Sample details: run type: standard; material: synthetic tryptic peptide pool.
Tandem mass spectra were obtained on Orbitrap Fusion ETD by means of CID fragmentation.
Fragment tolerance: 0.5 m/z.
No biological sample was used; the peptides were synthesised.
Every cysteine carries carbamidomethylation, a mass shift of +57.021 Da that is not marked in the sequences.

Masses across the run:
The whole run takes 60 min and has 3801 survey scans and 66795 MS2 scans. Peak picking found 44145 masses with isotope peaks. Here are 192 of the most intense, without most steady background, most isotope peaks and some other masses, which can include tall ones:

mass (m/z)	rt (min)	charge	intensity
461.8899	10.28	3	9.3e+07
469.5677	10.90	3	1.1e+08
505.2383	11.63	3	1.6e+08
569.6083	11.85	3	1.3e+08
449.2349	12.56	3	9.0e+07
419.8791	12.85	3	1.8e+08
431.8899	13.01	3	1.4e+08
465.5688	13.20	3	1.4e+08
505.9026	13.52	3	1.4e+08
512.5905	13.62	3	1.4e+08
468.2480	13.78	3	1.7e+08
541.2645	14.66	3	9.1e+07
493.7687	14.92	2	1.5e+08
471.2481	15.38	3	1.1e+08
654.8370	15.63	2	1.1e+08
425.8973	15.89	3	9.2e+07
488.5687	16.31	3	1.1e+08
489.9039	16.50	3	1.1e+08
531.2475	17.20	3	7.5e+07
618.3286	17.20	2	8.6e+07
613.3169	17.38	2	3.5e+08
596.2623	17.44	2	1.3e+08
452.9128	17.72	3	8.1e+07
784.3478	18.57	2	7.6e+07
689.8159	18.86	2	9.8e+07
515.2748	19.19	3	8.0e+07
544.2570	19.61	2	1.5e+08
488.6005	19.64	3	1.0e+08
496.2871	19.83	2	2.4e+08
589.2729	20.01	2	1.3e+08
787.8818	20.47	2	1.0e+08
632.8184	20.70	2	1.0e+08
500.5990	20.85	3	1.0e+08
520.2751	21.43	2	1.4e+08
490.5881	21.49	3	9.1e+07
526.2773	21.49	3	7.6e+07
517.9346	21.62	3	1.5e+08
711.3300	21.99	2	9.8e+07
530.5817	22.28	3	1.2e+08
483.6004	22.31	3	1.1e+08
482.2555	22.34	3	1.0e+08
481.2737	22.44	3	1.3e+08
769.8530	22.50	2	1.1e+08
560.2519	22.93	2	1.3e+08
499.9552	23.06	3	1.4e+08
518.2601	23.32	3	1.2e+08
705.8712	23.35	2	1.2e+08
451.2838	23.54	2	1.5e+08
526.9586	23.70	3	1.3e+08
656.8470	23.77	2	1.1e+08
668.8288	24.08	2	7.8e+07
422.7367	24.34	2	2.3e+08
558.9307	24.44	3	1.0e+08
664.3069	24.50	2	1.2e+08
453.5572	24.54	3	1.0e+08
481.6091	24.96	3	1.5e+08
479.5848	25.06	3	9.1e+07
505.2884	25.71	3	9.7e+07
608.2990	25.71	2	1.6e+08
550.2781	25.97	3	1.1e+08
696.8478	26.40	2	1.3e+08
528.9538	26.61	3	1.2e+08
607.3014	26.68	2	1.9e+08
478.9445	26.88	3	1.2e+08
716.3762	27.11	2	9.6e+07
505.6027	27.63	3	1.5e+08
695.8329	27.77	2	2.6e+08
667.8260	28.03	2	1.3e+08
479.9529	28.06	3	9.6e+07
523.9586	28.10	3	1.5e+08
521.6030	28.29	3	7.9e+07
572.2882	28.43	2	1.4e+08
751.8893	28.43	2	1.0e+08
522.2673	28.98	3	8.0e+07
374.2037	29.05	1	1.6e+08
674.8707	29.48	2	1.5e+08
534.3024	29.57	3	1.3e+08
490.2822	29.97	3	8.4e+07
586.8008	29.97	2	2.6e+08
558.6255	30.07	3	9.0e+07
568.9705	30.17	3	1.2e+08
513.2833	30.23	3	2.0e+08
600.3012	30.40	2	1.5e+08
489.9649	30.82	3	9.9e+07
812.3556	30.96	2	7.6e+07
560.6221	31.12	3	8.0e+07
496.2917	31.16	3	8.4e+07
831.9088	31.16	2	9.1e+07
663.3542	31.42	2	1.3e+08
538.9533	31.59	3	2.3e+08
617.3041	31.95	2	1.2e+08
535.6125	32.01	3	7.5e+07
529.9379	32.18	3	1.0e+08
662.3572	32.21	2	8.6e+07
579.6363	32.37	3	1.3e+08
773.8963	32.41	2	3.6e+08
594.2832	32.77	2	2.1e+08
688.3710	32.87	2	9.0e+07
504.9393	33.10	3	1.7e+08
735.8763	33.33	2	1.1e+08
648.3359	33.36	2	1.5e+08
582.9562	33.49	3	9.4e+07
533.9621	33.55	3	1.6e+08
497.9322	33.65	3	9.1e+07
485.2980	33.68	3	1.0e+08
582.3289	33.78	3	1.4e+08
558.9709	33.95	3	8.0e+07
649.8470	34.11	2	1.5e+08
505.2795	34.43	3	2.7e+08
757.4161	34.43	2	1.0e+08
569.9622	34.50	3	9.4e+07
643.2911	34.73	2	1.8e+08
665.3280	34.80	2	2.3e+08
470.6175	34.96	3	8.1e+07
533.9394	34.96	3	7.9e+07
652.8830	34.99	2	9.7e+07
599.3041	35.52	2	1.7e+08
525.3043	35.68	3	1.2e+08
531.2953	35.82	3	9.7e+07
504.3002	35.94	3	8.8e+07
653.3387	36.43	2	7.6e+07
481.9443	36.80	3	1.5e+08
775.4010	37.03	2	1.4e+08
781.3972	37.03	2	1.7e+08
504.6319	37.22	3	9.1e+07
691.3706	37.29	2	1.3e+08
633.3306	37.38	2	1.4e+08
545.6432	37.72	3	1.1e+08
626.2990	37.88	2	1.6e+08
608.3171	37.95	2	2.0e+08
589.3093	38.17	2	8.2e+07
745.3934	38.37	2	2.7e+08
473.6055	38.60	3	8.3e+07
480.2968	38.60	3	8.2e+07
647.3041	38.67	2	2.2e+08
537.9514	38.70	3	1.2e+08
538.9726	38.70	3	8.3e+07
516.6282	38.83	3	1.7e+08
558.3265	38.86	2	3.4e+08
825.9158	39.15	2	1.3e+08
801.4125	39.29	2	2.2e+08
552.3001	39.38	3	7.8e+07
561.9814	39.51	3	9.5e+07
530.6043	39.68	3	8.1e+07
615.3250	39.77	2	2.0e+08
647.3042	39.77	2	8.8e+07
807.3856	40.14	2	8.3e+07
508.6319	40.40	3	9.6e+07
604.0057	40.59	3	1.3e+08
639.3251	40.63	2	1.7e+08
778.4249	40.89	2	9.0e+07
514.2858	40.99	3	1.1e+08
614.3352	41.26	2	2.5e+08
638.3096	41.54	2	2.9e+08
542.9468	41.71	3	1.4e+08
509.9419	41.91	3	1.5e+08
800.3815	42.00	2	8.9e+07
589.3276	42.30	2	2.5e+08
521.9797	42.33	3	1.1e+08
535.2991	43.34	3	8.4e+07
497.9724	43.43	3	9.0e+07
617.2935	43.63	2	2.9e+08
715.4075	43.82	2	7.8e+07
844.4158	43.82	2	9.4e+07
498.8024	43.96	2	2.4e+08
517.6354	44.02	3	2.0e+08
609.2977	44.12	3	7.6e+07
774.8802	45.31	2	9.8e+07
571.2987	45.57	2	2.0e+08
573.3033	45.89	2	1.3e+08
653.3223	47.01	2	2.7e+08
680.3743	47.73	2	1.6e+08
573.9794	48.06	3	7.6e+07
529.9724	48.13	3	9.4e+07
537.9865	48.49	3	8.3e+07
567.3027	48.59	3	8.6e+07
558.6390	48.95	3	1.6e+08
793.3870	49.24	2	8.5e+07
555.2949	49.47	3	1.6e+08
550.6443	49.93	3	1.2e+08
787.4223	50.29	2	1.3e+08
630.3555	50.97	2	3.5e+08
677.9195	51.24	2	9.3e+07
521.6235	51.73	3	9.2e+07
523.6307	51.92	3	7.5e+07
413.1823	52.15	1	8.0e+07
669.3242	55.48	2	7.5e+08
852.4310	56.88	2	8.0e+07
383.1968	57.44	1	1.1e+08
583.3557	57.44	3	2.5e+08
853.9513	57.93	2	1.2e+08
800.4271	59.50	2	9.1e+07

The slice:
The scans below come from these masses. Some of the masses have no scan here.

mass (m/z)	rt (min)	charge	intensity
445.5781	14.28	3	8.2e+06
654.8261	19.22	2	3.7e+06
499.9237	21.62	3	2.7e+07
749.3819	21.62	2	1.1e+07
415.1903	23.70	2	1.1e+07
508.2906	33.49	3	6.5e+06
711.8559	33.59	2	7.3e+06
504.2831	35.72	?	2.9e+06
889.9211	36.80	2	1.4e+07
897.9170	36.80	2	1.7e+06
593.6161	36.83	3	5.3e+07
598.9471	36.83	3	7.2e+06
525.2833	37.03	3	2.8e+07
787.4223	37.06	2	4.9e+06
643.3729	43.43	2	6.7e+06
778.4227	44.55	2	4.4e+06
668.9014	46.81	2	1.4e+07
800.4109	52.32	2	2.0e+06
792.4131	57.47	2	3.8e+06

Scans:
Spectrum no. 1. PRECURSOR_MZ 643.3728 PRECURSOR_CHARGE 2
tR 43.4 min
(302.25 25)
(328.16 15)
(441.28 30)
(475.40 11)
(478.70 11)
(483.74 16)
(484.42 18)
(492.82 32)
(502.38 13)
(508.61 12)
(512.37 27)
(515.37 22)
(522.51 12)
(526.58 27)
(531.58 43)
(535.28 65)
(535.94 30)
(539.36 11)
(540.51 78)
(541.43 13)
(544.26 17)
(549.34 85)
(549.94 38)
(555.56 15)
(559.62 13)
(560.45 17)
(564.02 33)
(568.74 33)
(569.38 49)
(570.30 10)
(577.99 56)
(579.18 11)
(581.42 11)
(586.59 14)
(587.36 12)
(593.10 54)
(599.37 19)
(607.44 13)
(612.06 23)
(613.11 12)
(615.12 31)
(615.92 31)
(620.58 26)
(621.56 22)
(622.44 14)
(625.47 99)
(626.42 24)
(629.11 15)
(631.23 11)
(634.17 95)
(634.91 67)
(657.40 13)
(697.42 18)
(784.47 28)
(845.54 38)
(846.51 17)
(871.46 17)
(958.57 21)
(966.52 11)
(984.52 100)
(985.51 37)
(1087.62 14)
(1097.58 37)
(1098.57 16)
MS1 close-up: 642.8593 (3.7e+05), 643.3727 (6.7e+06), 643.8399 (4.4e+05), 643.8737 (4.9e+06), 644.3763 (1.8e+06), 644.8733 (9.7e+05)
Interpretation: TPELKQSSLLGL
Confidence: near certain
Also possible: nothing close
Ions assigned:
  984.52 b_9
  634.17 precursor-18(2+)
  549.34 b_10(2+)
  577.99 b_11(2+)
  593.10 y_11(2+)
  569.38 b_5
  845.54 y_8
  985.51 b_9 isotope
  1097.58 b_10
  492.82 b_9(2+)
  441.28 b_4
  784.47 b_7
  302.25 y_3
  958.57 y_9
  697.42 b_6
  871.46 b_8
  846.51 y_8 isotope
  1098.57 b_10 isotope
  328.16 b_3
  1087.62 y_10
  502.38 y_5
  966.52 b_9-18
  570.30 b_5 isotope

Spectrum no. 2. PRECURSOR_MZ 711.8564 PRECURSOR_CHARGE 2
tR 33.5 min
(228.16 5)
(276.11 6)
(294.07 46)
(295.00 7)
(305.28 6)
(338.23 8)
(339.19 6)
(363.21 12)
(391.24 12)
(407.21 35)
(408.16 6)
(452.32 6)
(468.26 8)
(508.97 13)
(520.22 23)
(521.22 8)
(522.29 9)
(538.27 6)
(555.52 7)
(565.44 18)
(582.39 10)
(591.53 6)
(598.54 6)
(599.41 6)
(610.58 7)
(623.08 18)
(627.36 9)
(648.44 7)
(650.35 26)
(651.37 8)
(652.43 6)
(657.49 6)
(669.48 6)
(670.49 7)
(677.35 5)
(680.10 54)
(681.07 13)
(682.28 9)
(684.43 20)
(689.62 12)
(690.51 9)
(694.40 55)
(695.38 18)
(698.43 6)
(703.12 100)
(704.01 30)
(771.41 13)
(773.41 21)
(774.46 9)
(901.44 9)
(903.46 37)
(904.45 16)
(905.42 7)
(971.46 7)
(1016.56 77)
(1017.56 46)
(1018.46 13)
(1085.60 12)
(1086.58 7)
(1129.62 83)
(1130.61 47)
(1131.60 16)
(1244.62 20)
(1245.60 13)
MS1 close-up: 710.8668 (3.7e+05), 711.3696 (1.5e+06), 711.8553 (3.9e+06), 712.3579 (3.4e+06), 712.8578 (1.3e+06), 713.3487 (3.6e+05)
Interpretation: SHLPSQGPVIIDC
Confidence: near certain
Also possible: nothing close
Ions assigned:
  703.12 precursor-18(2+)
  1129.62 b_11
  1016.56 b_10
  1130.61 b_11 isotope
  294.07 y_2
  1017.56 b_10 isotope
  903.46 b_9
  407.21 y_3
  650.35 b_6
  520.22 y_4
  773.41 y_7
  1244.62 b_12
  565.44 b_11(2+)
  623.08 b_12(2+)
  904.45 b_9 isotope
  508.97 b_10(2+)
  1245.60 b_12 isotope
  1085.60 y_10
  901.44 y_8
  522.29 b_5
  774.46 y_7 isotope
  338.23 b_3
  521.22 y_4 isotope
  651.37 b_6 isotope
  971.46 y_9-17
  1086.58 y_10 isotope
  698.43 y_6-18
  276.11 y_2-18
  408.16 y_3 isotope
  452.32 b_9(2+)

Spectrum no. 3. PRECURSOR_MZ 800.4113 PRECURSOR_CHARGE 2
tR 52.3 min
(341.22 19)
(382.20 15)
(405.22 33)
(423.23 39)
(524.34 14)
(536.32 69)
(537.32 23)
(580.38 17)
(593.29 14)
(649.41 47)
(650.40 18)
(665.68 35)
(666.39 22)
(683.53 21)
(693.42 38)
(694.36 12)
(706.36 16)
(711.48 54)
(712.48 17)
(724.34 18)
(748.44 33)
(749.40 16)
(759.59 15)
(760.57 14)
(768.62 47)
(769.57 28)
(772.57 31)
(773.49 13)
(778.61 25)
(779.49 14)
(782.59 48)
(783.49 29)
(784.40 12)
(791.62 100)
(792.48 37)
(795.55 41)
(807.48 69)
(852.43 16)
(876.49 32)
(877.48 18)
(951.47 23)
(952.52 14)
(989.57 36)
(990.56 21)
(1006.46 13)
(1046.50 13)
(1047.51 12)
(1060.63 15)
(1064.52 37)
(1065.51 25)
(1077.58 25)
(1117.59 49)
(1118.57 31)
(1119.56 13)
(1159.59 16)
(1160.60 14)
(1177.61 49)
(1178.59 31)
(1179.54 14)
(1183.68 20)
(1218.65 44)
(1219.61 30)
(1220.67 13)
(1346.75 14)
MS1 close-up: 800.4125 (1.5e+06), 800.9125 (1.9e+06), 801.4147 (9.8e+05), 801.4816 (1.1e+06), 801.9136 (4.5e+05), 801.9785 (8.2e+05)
Interpretation: M[Oxidation]SFTGALQVLIEM[Oxidation]K
Confidence: near certain
Also possible: nothing close
Ions assigned:
  791.62 precursor-18(2+)
  536.32 y_4
  1117.59 y_10
  1177.61 b_11
  649.41 y_5
  1218.65 y_11
  423.23 y_3
  1064.52 b_10
  989.57 y_8
  748.44 y_6
  876.49 y_7
  1178.59 b_11 isotope
  1118.57 y_10 isotope
  1219.61 y_11 isotope
  1065.51 b_10 isotope
  951.47 b_9
  537.32 y_4 isotope
  990.56 y_8 isotope
  683.53 y_12(2+)
  877.48 y_7 isotope
  650.40 y_5 isotope
  724.34 b_7
  1159.59 b_11-18
  852.43 b_8
  706.36 b_7-18
  749.40 y_6 isotope
  382.20 b_3
  1060.63 y_9
  593.29 b_6-18
  952.52 b_9 isotope
  1046.50 b_10-18

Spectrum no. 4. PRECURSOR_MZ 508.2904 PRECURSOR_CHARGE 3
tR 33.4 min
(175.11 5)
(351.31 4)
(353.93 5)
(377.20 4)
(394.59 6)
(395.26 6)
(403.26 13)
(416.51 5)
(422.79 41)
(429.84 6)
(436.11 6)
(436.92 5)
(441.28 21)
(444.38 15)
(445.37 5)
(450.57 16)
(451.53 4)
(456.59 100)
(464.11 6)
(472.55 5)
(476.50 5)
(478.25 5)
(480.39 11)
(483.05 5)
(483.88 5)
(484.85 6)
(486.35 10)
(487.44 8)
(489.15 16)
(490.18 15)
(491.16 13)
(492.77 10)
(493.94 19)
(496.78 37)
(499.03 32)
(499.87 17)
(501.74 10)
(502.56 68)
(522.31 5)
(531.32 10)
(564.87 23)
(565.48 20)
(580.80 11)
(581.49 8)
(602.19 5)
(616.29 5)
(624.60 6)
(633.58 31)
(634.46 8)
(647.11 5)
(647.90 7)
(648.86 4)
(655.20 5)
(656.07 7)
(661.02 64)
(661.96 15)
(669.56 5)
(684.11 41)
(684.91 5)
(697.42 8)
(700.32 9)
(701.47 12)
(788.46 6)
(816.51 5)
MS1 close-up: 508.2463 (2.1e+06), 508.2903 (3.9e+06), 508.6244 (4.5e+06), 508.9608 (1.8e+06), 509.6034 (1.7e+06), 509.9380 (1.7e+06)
Interpretation: GVTHLNISGLKMPR
Confidence: near certain
Also possible: nothing close
Ions assigned:
  456.59 y_12(3+)
  502.56 precursor-18(3+)
  684.11 y_12(2+)
  422.79 y_11(3+)
  496.78 b_10(2+)
  633.58 y_11(2+)
  564.87 y_10(2+)
  403.26 y_3
  701.47 y_6
  480.39 a_5
  531.32 y_4
  788.46 y_7
  395.26 b_4
  175.11 y_1

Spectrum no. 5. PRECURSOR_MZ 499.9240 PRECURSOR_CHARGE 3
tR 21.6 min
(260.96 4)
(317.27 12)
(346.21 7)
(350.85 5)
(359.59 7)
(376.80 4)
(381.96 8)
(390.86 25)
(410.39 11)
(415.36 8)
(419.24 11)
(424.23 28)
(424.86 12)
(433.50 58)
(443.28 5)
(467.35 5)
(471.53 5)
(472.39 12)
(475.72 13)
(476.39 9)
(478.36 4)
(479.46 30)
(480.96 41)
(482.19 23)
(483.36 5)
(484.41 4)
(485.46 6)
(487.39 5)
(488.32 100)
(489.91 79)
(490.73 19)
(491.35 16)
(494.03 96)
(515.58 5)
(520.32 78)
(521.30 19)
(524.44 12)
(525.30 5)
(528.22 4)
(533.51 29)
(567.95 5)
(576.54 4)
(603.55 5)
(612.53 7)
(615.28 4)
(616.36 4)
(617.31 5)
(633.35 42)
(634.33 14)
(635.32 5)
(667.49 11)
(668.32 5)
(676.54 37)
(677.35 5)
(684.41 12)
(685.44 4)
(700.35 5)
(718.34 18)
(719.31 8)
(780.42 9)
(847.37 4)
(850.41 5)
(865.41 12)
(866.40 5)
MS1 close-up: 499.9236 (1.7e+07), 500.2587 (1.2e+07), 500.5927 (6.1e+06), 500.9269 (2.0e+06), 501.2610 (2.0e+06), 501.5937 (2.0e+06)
Interpretation: KQSSEGTFLSSAQK
Confidence: near certain
Also possible: nothing close
Ions assigned:
  494.03 precursor-18(3+)
  489.91 b_9(2+)
  520.32 y_5
  433.50 b_8(2+)
  633.35 y_6
  480.96 b_9-18(2+)
  676.54 b_13(2+)
  533.51 b_10(2+)
  424.23 b_8-18(2+)
  390.86 y_7(2+)
  521.30 y_5 isotope
  718.34 b_7
  634.33 y_6 isotope
  524.44 b_10-18(2+)
  317.27 y_6(2+)
  865.41 b_8
  667.49 b_13-18(2+)
  780.42 y_7
  719.31 b_7 isotope
  346.21 y_3
  866.40 b_8 isotope
  700.35 b_7-18
  617.31 b_6
  616.36 y_6-17
  847.37 b_8-18

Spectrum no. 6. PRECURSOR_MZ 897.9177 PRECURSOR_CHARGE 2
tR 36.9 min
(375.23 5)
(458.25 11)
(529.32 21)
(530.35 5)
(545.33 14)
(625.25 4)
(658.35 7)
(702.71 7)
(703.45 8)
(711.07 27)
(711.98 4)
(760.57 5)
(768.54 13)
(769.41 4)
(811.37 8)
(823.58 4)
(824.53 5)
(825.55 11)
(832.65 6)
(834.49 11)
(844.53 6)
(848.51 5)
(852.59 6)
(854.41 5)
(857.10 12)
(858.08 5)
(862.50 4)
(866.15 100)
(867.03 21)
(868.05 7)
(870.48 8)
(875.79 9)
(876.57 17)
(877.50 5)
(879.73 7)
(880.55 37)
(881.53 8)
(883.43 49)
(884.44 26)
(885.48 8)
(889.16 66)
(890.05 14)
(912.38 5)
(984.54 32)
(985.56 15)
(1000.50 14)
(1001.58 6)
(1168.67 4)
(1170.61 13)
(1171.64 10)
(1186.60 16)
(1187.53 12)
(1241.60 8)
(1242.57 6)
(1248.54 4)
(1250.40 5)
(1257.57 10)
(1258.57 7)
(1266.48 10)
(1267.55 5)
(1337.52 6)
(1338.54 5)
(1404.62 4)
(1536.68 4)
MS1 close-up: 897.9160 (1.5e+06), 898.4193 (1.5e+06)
Interpretation: M[Oxidation]QDYAWTPKEAPWR
Confidence: near certain
Also possible: nothing close
Ions assigned:
  889.16 precursor-18(2+)
  883.43 y_7
  984.54 y_8
  884.44 y_7 isotope
  529.32 y_4
  985.56 y_8 isotope
  1170.61 y_9
  458.25 y_3
  1266.48 b_10
  1171.64 y_9 isotope
  811.37 b_6
  1241.60 y_10
  658.35 y_5
  1242.57 y_10 isotope
  1337.52 b_11
  912.38 b_7
  760.57 y_12(2+)
  824.53 y_13(2+)
  1338.54 b_11 isotope
  1267.55 b_10 isotope
  530.35 y_4 isotope
  1404.62 y_11
  1248.54 b_10-18
  625.25 b_5

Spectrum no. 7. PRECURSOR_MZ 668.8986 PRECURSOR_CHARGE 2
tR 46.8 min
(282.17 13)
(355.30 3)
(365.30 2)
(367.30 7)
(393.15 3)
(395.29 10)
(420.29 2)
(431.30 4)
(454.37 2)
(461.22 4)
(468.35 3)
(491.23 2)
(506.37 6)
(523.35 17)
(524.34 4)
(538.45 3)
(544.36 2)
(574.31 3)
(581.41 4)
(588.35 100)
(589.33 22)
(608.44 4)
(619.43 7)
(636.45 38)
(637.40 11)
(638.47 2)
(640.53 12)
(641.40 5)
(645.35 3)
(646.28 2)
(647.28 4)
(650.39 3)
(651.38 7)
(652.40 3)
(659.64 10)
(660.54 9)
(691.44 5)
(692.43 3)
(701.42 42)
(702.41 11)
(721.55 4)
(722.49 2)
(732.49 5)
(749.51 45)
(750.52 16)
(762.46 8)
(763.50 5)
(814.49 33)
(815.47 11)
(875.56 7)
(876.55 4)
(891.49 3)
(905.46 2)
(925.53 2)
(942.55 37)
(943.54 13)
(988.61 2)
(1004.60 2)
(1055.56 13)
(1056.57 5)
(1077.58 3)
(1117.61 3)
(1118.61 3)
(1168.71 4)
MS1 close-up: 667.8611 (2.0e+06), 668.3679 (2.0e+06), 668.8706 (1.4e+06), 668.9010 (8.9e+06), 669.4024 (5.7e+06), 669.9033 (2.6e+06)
Interpretation: PALLQLIPASGTR
Confidence: near certain
Also possible: nothing close
Ions assigned:
  588.35 y_6
  749.51 b_7
  701.42 y_7
  636.45 b_6
  942.55 y_9
  814.49 y_8
  589.33 y_6 isotope
  523.35 b_5
  750.52 b_7 isotope
  943.54 y_9 isotope
  282.17 b_3
  1055.56 y_10
  637.40 b_6 isotope
  702.41 y_7 isotope
  815.47 y_8 isotope
  659.64 precursor-18(2+)
  395.29 b_4
  367.30 a_4
  619.43 b_6-17
  506.37 b_5-17
  1056.57 y_10 isotope
  732.49 b_7-17
  1168.71 y_11
  721.55 a_7
  608.44 a_6
  524.34 b_5 isotope
  1004.60 b_10
  925.53 y_9-17
  420.29 y_4
  491.23 y_5

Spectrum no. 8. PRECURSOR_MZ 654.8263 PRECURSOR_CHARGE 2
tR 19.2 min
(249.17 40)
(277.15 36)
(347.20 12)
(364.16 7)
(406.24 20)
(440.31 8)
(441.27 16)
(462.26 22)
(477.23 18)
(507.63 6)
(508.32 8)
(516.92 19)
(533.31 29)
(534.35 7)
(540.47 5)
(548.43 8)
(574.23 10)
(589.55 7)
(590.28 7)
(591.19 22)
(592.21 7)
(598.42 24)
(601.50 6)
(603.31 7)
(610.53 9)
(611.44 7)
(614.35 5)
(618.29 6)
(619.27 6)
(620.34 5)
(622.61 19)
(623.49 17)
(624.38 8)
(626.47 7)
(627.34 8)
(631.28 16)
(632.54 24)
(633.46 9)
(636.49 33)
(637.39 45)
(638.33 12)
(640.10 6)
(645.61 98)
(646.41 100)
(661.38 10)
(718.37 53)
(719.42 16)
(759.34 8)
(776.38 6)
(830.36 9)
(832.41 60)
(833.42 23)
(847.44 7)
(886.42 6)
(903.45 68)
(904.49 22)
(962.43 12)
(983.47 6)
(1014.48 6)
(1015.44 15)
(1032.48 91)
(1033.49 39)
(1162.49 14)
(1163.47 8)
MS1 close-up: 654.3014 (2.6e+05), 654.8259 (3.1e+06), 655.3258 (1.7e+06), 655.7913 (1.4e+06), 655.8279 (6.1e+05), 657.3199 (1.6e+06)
Interpretation: LYEANGQADTVK
Confidence: near certain
Also possible: nothing close
Ions assigned:
  645.61 precursor-18(2+)
  1032.48 y_10
  903.45 y_9
  832.41 y_8
  718.37 y_7
  249.17 a_2
  1033.49 y_10 isotope
  277.15 b_2
  533.31 y_5
  598.42 y_11(2+)
  833.42 y_8 isotope
  462.26 y_4
  904.49 y_9 isotope
  591.19 b_5
  406.24 b_3
  516.92 y_10(2+)
  477.23 b_4
  631.28 b_6-17
  719.42 y_7 isotope
  1015.44 y_10-17
  1162.49 b_11
  347.20 y_3
  962.43 b_9
  661.38 y_6
  574.23 b_5-17
  830.36 b_8-17
  759.34 b_7-17
  1163.47 b_11 isotope
  534.35 y_5 isotope
  592.21 b_5 isotope
  847.44 b_8
  776.38 b_7
  886.42 y_9-17
  1014.48 y_10-18

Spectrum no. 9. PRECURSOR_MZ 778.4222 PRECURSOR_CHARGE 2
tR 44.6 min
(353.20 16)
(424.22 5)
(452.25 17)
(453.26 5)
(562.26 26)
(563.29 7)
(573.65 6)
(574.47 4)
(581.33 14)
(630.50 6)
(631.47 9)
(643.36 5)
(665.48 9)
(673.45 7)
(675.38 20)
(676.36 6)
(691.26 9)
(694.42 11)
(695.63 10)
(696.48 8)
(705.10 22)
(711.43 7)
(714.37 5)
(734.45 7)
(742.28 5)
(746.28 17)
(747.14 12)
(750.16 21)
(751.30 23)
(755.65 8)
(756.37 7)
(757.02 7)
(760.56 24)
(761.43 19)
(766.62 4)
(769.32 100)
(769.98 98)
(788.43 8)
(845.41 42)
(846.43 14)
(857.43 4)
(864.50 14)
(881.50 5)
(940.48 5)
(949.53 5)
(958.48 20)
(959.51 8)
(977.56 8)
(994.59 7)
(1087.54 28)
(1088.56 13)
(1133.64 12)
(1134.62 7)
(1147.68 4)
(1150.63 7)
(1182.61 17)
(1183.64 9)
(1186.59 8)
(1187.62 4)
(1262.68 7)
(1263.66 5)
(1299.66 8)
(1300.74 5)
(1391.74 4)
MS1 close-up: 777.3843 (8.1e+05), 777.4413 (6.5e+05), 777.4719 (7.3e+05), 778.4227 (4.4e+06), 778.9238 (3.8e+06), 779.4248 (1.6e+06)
Interpretation: QQLVELGLLREEE
Confidence: near certain
Also possible: nothing close
Ions assigned:
  769.32 precursor-18(2+)
  845.41 y_7
  1087.54 y_9
  562.26 y_4
  751.30 b_7-17
  705.10 b_12(2+)
  675.38 y_5
  958.48 y_8
  452.25 b_4-17
  353.20 b_3-17
  846.43 y_7 isotope
  581.33 b_5-17
  864.50 b_8-17
  1088.56 y_9 isotope
  1133.64 b_10-17
  694.42 b_6-17
  1186.59 y_10
  977.56 b_9-17
  1299.66 y_11
  959.51 y_8 isotope
  788.43 y_6
  1150.63 b_10
  1134.62 b_10-17 isotope
  711.43 b_6
  1262.68 b_11-17
  994.59 b_9
  563.29 y_4 isotope
  676.36 y_5 isotope
  940.48 y_8-18
  1300.74 y_11 isotope
  1263.66 b_11-17 isotope
  453.26 b_4-17 isotope
  714.37 y_12(2+)
  881.50 b_8
  1187.62 y_10 isotope
  1391.74 b_12-17

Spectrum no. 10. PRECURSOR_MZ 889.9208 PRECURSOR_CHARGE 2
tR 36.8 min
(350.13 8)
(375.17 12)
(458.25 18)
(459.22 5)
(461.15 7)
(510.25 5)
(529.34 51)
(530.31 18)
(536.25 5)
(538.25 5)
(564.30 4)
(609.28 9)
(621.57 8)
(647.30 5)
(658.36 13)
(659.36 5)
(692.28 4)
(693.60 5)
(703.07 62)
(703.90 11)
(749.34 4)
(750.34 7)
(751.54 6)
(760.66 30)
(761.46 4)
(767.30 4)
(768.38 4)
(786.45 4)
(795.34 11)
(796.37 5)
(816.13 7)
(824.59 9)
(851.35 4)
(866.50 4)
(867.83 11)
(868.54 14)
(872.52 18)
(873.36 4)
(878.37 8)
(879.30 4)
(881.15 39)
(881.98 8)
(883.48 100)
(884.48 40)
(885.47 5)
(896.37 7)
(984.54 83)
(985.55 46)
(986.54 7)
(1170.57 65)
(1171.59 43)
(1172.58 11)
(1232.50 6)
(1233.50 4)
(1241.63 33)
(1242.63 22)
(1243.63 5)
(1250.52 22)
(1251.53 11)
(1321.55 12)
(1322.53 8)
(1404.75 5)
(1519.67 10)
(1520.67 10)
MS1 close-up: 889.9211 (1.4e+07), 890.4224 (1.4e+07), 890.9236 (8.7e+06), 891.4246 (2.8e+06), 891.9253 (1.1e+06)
Compared with scan 6, this peptide measures about 15.99 Da lighter. Recurring here: scan 6's y_5, y_7, y_8, y_9, y_10, y_11, y_12(2+) and y_13(2+). Shifted by that mass: scan 6's b_5 to 609.28, b_6 to 795.34, b_7 to 896.37, b_10 to 1250.52, b_11 to 1321.55.
Interpretation: MQDYAWTPKEAPWR
Confidence: near certain
Also possible: nothing close
Ions assigned:
  883.48 y_7
  984.54 y_8
  1170.57 y_9
  703.07 y_11(2+)
  529.34 y_4
  985.55 y_8 isotope
  1171.59 y_9 isotope
  884.48 y_7 isotope
  881.15 precursor-18(2+)
  1241.63 y_10
  760.66 y_12(2+)
  1250.52 b_10
  1242.63 y_10 isotope
  530.31 y_4 isotope
  458.25 y_3
  658.36 y_5
  1321.55 b_11
  375.17 b_3
  1251.53 b_10 isotope
  795.34 b_6
  1520.67 y_12 isotope
  1519.67 y_12
  824.59 y_13(2+)
  609.28 b_5
  621.57 y_10(2+)
  1322.53 b_11 isotope
  878.37 b_7-18
  896.37 b_7
  1232.50 b_10-18
  796.37 b_6 isotope
  659.36 y_5 isotope
  459.22 y_3 isotope
  1404.75 y_11
  538.25 b_4
  510.25 a_4
  866.50 y_7-17
  767.30 a_6
  786.45 y_6

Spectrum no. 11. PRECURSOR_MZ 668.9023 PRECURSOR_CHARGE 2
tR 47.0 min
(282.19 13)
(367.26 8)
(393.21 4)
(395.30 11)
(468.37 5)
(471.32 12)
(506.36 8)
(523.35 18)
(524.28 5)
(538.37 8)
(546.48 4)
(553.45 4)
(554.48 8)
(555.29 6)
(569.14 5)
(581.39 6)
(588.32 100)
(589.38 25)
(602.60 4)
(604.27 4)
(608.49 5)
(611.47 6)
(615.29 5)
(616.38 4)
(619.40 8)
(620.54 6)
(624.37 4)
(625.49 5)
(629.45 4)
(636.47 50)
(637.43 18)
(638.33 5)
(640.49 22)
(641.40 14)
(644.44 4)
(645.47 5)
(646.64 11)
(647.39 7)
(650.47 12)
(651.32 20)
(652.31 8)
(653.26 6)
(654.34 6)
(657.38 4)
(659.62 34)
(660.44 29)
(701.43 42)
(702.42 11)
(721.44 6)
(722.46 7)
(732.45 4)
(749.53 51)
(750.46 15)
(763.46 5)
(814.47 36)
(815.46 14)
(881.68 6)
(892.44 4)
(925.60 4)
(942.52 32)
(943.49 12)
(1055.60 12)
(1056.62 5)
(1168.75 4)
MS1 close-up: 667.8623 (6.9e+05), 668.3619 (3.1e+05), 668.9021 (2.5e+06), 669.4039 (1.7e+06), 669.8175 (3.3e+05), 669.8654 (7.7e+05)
The same precursor as scan 7 and at about the same time. Recurring here: that scan's b_6, b_7, y_6, y_7, y_8, y_9, y_10 and y_11.
Interpretation: PALLQLIPASGTR
Confidence: near certain
Also possible: nothing close
Ions assigned:
  588.32 y_6
  749.53 b_7
  636.47 b_6
  701.43 y_7
  814.47 y_8
  659.62 precursor-18(2+)
  942.52 y_9
  589.38 y_6 isotope
  523.35 b_5
  637.43 b_6 isotope
  750.46 b_7 isotope
  815.46 y_8 isotope
  282.19 b_3
  1055.60 y_10
  943.49 y_9 isotope
  395.30 b_4
  702.42 y_7 isotope
  619.40 b_6-17
  367.26 a_4
  506.36 b_5-17
  1056.62 y_10 isotope
  524.28 b_5 isotope
  732.45 b_7-17
  925.60 y_9-17
  1168.75 y_11

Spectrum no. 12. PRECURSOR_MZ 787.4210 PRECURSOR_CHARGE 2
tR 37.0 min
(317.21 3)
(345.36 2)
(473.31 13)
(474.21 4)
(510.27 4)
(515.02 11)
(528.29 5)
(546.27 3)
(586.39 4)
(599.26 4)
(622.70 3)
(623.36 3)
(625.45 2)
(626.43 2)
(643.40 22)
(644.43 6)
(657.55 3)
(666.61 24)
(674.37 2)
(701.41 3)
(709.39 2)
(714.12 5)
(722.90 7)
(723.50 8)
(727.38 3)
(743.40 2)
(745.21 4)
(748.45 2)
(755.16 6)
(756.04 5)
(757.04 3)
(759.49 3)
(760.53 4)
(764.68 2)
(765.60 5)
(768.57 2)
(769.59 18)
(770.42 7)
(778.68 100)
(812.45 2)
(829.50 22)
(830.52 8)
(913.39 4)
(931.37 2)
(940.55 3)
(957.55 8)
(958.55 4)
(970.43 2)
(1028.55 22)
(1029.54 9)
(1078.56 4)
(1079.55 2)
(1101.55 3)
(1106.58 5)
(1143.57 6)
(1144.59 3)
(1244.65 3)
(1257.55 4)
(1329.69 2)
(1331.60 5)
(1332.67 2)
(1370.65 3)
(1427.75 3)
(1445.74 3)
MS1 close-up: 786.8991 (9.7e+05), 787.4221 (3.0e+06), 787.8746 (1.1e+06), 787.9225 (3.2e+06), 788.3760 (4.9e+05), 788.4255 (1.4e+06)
Interpretation: ELSTDAQWGIRLGK
Confidence: near certain
Also possible: nothing close
Ions assigned:
  778.68 precursor-18(2+)
  666.61 y_12(2+)
  643.40 y_6
  829.50 y_7
  1028.55 y_9
  473.31 y_4
  515.02 y_9(2+)
  1029.54 y_9 isotope
  957.55 y_8
  830.52 y_7 isotope
  722.90 y_13(2+)
  644.43 y_6 isotope
  1143.57 y_10
  1331.60 y_12
  528.29 b_5-18
  586.39 y_5
  958.55 y_8 isotope
  1257.55 b_11
  913.39 b_8-18
  599.26 b_6-18
  474.21 y_4 isotope
  745.21 b_7
  940.55 y_8-17
  1370.65 b_12
  317.21 y_3
  546.27 b_5
  1144.59 y_10 isotope
  1244.65 y_11
  1101.55 b_10
  727.38 b_7-18
  812.45 y_7-17
  931.37 b_8
  625.45 y_6-18
  970.43 b_9-18
  1332.67 y_12 isotope

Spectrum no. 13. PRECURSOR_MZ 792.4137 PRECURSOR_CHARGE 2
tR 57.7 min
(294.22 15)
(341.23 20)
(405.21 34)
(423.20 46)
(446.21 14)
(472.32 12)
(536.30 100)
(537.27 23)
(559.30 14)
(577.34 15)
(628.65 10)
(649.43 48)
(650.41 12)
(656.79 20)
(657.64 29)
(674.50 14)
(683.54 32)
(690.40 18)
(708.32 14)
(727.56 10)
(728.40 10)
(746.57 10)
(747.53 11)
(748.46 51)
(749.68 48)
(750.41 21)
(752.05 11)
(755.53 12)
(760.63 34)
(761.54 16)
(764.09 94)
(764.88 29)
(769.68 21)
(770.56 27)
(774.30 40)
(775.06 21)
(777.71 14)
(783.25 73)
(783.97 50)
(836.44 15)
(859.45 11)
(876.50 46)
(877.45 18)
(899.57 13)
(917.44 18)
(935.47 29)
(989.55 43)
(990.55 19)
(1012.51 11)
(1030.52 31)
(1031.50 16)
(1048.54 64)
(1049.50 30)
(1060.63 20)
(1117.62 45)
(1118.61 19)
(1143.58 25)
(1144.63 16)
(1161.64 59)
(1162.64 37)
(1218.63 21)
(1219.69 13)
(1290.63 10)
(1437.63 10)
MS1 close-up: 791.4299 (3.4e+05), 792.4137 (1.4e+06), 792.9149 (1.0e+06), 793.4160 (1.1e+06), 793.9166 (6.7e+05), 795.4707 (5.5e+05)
Compared with scan 3, this peptide measures about 16.00 Da lighter. Shared peaks include that scan's y_5, y_6, y_7, y_8, y_9, y_10, y_11 and y_12(2+). Moved by the same mass: scan 3's b_7 to 708.32, b_8 to 836.44, b_9 to 935.47, b_10 to 1048.54, b_11 to 1161.64.
Interpretation: MSFTGALQVLIEM[Oxidation]K
Confidence: near certain
Also possible: nothing close
Ions assigned:
  536.30 y_4
  783.25 precursor-18(2+)
  1048.54 b_10
  1161.64 b_11
  748.46 y_6
  649.43 y_5
  423.20 y_3
  876.50 y_7
  1117.62 y_10
  989.55 y_8
  1162.64 b_11 isotope
  405.21 y_3-18
  683.54 y_12(2+)
  1030.52 b_10-18
  1049.50 b_10 isotope
  935.47 b_9
  1143.58 b_11-18
  537.27 y_4 isotope
  1218.63 y_11
  1060.63 y_9
  990.55 y_8 isotope
  1118.61 y_10 isotope
  917.44 b_9-18
  690.40 b_7-18
  877.45 y_7 isotope
  577.34 b_6-18
  294.22 y_2
  836.44 b_8
  708.32 b_7
  559.30 y_10(2+)
  1219.69 y_11 isotope
  650.41 y_5 isotope
  859.45 y_7-17
  1437.63 b_13
  1290.63 b_12

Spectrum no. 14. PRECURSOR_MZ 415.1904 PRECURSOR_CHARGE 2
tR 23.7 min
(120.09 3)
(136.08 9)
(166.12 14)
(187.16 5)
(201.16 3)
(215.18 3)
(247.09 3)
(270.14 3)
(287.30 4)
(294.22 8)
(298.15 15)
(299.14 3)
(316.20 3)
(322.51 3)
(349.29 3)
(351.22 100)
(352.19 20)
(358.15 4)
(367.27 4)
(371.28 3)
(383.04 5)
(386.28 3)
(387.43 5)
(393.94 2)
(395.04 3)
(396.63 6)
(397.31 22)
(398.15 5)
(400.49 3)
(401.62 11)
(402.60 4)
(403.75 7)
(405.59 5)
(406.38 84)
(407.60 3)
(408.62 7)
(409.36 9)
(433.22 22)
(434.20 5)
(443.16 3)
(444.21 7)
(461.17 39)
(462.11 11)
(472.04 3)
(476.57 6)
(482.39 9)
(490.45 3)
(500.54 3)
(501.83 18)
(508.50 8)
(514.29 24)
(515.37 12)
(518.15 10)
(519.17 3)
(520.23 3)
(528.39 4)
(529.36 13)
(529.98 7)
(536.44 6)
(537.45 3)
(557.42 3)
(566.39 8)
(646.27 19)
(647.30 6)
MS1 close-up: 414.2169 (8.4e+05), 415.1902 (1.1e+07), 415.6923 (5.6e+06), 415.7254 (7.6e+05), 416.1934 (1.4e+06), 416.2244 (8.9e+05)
Interpretation: EGEYGKF
Confidence: near certain
Also possible: nothing close
Ions assigned:
  351.22 y_3
  406.38 precursor-18(2+)
  461.17 b_4-18
  514.29 y_4
  352.19 y_3 isotope
  646.27 b_6-18
  298.15 b_3-18
  166.12 y_1
  462.11 b_4-18 isotope
  518.15 b_5-18
  136.08 immonium Y
  294.22 y_2
  187.16 b_2
  519.17 b_5-18 isotope
  316.20 b_3
  120.09 immonium F

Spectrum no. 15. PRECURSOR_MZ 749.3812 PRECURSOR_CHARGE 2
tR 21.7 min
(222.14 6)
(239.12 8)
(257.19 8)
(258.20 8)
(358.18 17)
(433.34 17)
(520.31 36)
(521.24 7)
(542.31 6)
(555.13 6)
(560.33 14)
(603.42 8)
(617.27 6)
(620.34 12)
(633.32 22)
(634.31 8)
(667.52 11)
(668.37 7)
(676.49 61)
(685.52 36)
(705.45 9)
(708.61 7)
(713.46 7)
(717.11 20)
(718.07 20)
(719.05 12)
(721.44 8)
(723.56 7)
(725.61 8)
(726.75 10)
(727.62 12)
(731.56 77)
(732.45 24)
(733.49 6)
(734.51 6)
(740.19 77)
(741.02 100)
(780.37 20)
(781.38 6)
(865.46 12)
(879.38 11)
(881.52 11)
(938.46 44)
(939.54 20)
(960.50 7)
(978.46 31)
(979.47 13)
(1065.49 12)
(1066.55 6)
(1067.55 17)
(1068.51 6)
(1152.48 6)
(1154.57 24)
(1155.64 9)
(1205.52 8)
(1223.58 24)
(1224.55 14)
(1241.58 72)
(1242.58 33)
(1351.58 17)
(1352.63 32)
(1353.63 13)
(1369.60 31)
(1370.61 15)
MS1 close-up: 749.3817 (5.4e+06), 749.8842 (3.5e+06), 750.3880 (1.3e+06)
Same neutral mass as scan 5, in a different charge state and at about the same time. Shared peaks include that scan's b_6, b_8, y_5, y_6 and y_7.
Interpretation: KQSSEGTFLSSAQK
Confidence: near certain
Also possible: nothing close
Ions assigned:
  740.19 precursor-18(2+)
  1241.58 y_12
  676.49 b_13(2+) or y_13-18(2+)
  938.46 y_9
  685.52 y_13(2+)
  520.31 y_5
  1242.58 y_12 isotope
  1352.63 y_13-17
  1369.60 y_13
  978.46 b_9
  1223.58 b_12
  1154.57 y_11
  633.32 y_6
  939.54 y_9 isotope
  780.37 y_7
  1067.55 y_10
  1351.58 b_13
  433.34 y_4 or b_8(2+)
  1370.61 y_13 isotope
  560.33 b_5
  979.47 b_9 isotope
  1353.63 y_13-17 isotope
  1065.49 b_10
  865.46 b_8
  881.52 y_8
  1155.64 y_11 isotope
  239.12 b_2-18
  257.19 b_2
  634.31 y_6 isotope
  1205.52 b_12-18
  521.24 y_5 isotope
  960.50 b_9-18
  1152.48 b_11
  781.38 y_7 isotope
  1068.51 y_10 isotope
  617.27 b_6
  542.31 b_5-18
  1066.55 b_10 isotope

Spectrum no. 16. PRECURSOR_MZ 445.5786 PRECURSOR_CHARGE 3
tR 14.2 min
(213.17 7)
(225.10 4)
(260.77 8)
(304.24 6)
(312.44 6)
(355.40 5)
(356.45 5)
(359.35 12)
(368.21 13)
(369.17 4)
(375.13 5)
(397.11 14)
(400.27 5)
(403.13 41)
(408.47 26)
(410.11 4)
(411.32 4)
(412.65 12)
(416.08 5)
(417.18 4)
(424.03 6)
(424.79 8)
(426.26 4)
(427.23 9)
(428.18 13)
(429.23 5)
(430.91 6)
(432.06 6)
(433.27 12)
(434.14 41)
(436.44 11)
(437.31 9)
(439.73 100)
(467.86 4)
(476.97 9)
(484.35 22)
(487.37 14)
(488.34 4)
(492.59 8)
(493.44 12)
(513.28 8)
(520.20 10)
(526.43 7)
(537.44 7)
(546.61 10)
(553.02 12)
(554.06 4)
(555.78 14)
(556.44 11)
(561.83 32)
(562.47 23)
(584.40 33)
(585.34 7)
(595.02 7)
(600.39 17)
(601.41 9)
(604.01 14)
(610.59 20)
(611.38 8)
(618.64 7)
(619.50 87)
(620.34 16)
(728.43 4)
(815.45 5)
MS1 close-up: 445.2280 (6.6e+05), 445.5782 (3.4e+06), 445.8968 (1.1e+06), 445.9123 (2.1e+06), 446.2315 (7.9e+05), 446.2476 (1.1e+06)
Interpretation: PDAVHSQLSRPK
Confidence: near certain
Also possible: nothing close
Ions assigned:
  439.73 precursor-18(3+)
  619.50 y_11(2+)
  561.83 y_10(2+)
  408.47 y_7(2+)
  600.39 y_5
  487.37 y_4
  397.11 b_11(3+)
  368.21 b_7(2+)
  553.02 y_10-18(2+)
  359.35 b_7-18(2+)
  546.61 b_10(2+)
  520.20 b_5
  601.41 y_5 isotope
  476.97 y_8(2+)
  260.77 b_5(2+)
  424.79 b_8(2+)
  595.02 b_11(2+)
  213.17 b_2
  526.43 y_9(2+)
  304.24 b_6(2+)
  400.27 y_3
  815.45 y_7
  488.34 y_4 isotope
  728.43 y_6

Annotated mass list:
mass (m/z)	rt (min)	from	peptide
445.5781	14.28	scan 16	PDAVHSQLSRPK
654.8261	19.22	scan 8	LYEANGQADTVK
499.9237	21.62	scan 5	KQSSEGTFLSSAQK
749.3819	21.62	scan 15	KQSSEGTFLSSAQK
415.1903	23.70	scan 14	EGEYGKF
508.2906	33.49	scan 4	GVTHLNISGLKMPR
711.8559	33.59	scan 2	SHLPSQGPVIIDC
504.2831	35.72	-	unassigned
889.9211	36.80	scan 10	MQDYAWTPKEAPWR
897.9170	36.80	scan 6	M[Oxidation]QDYAWTPKEAPWR
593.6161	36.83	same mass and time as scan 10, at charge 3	MQDYAWTPKEAPWR
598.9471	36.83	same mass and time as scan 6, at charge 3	M[Oxidation]QDYAWTPKEAPWR
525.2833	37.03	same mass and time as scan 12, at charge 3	ELSTDAQWGIRLGK
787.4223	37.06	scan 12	ELSTDAQWGIRLGK
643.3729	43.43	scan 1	TPELKQSSLLGL
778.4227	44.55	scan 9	QQLVELGLLREEE
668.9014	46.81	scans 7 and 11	PALLQLIPASGTR
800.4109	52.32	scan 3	M[Oxidation]SFTGALQVLIEM[Oxidation]K
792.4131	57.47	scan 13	MSFTGALQVLIEM[Oxidation]K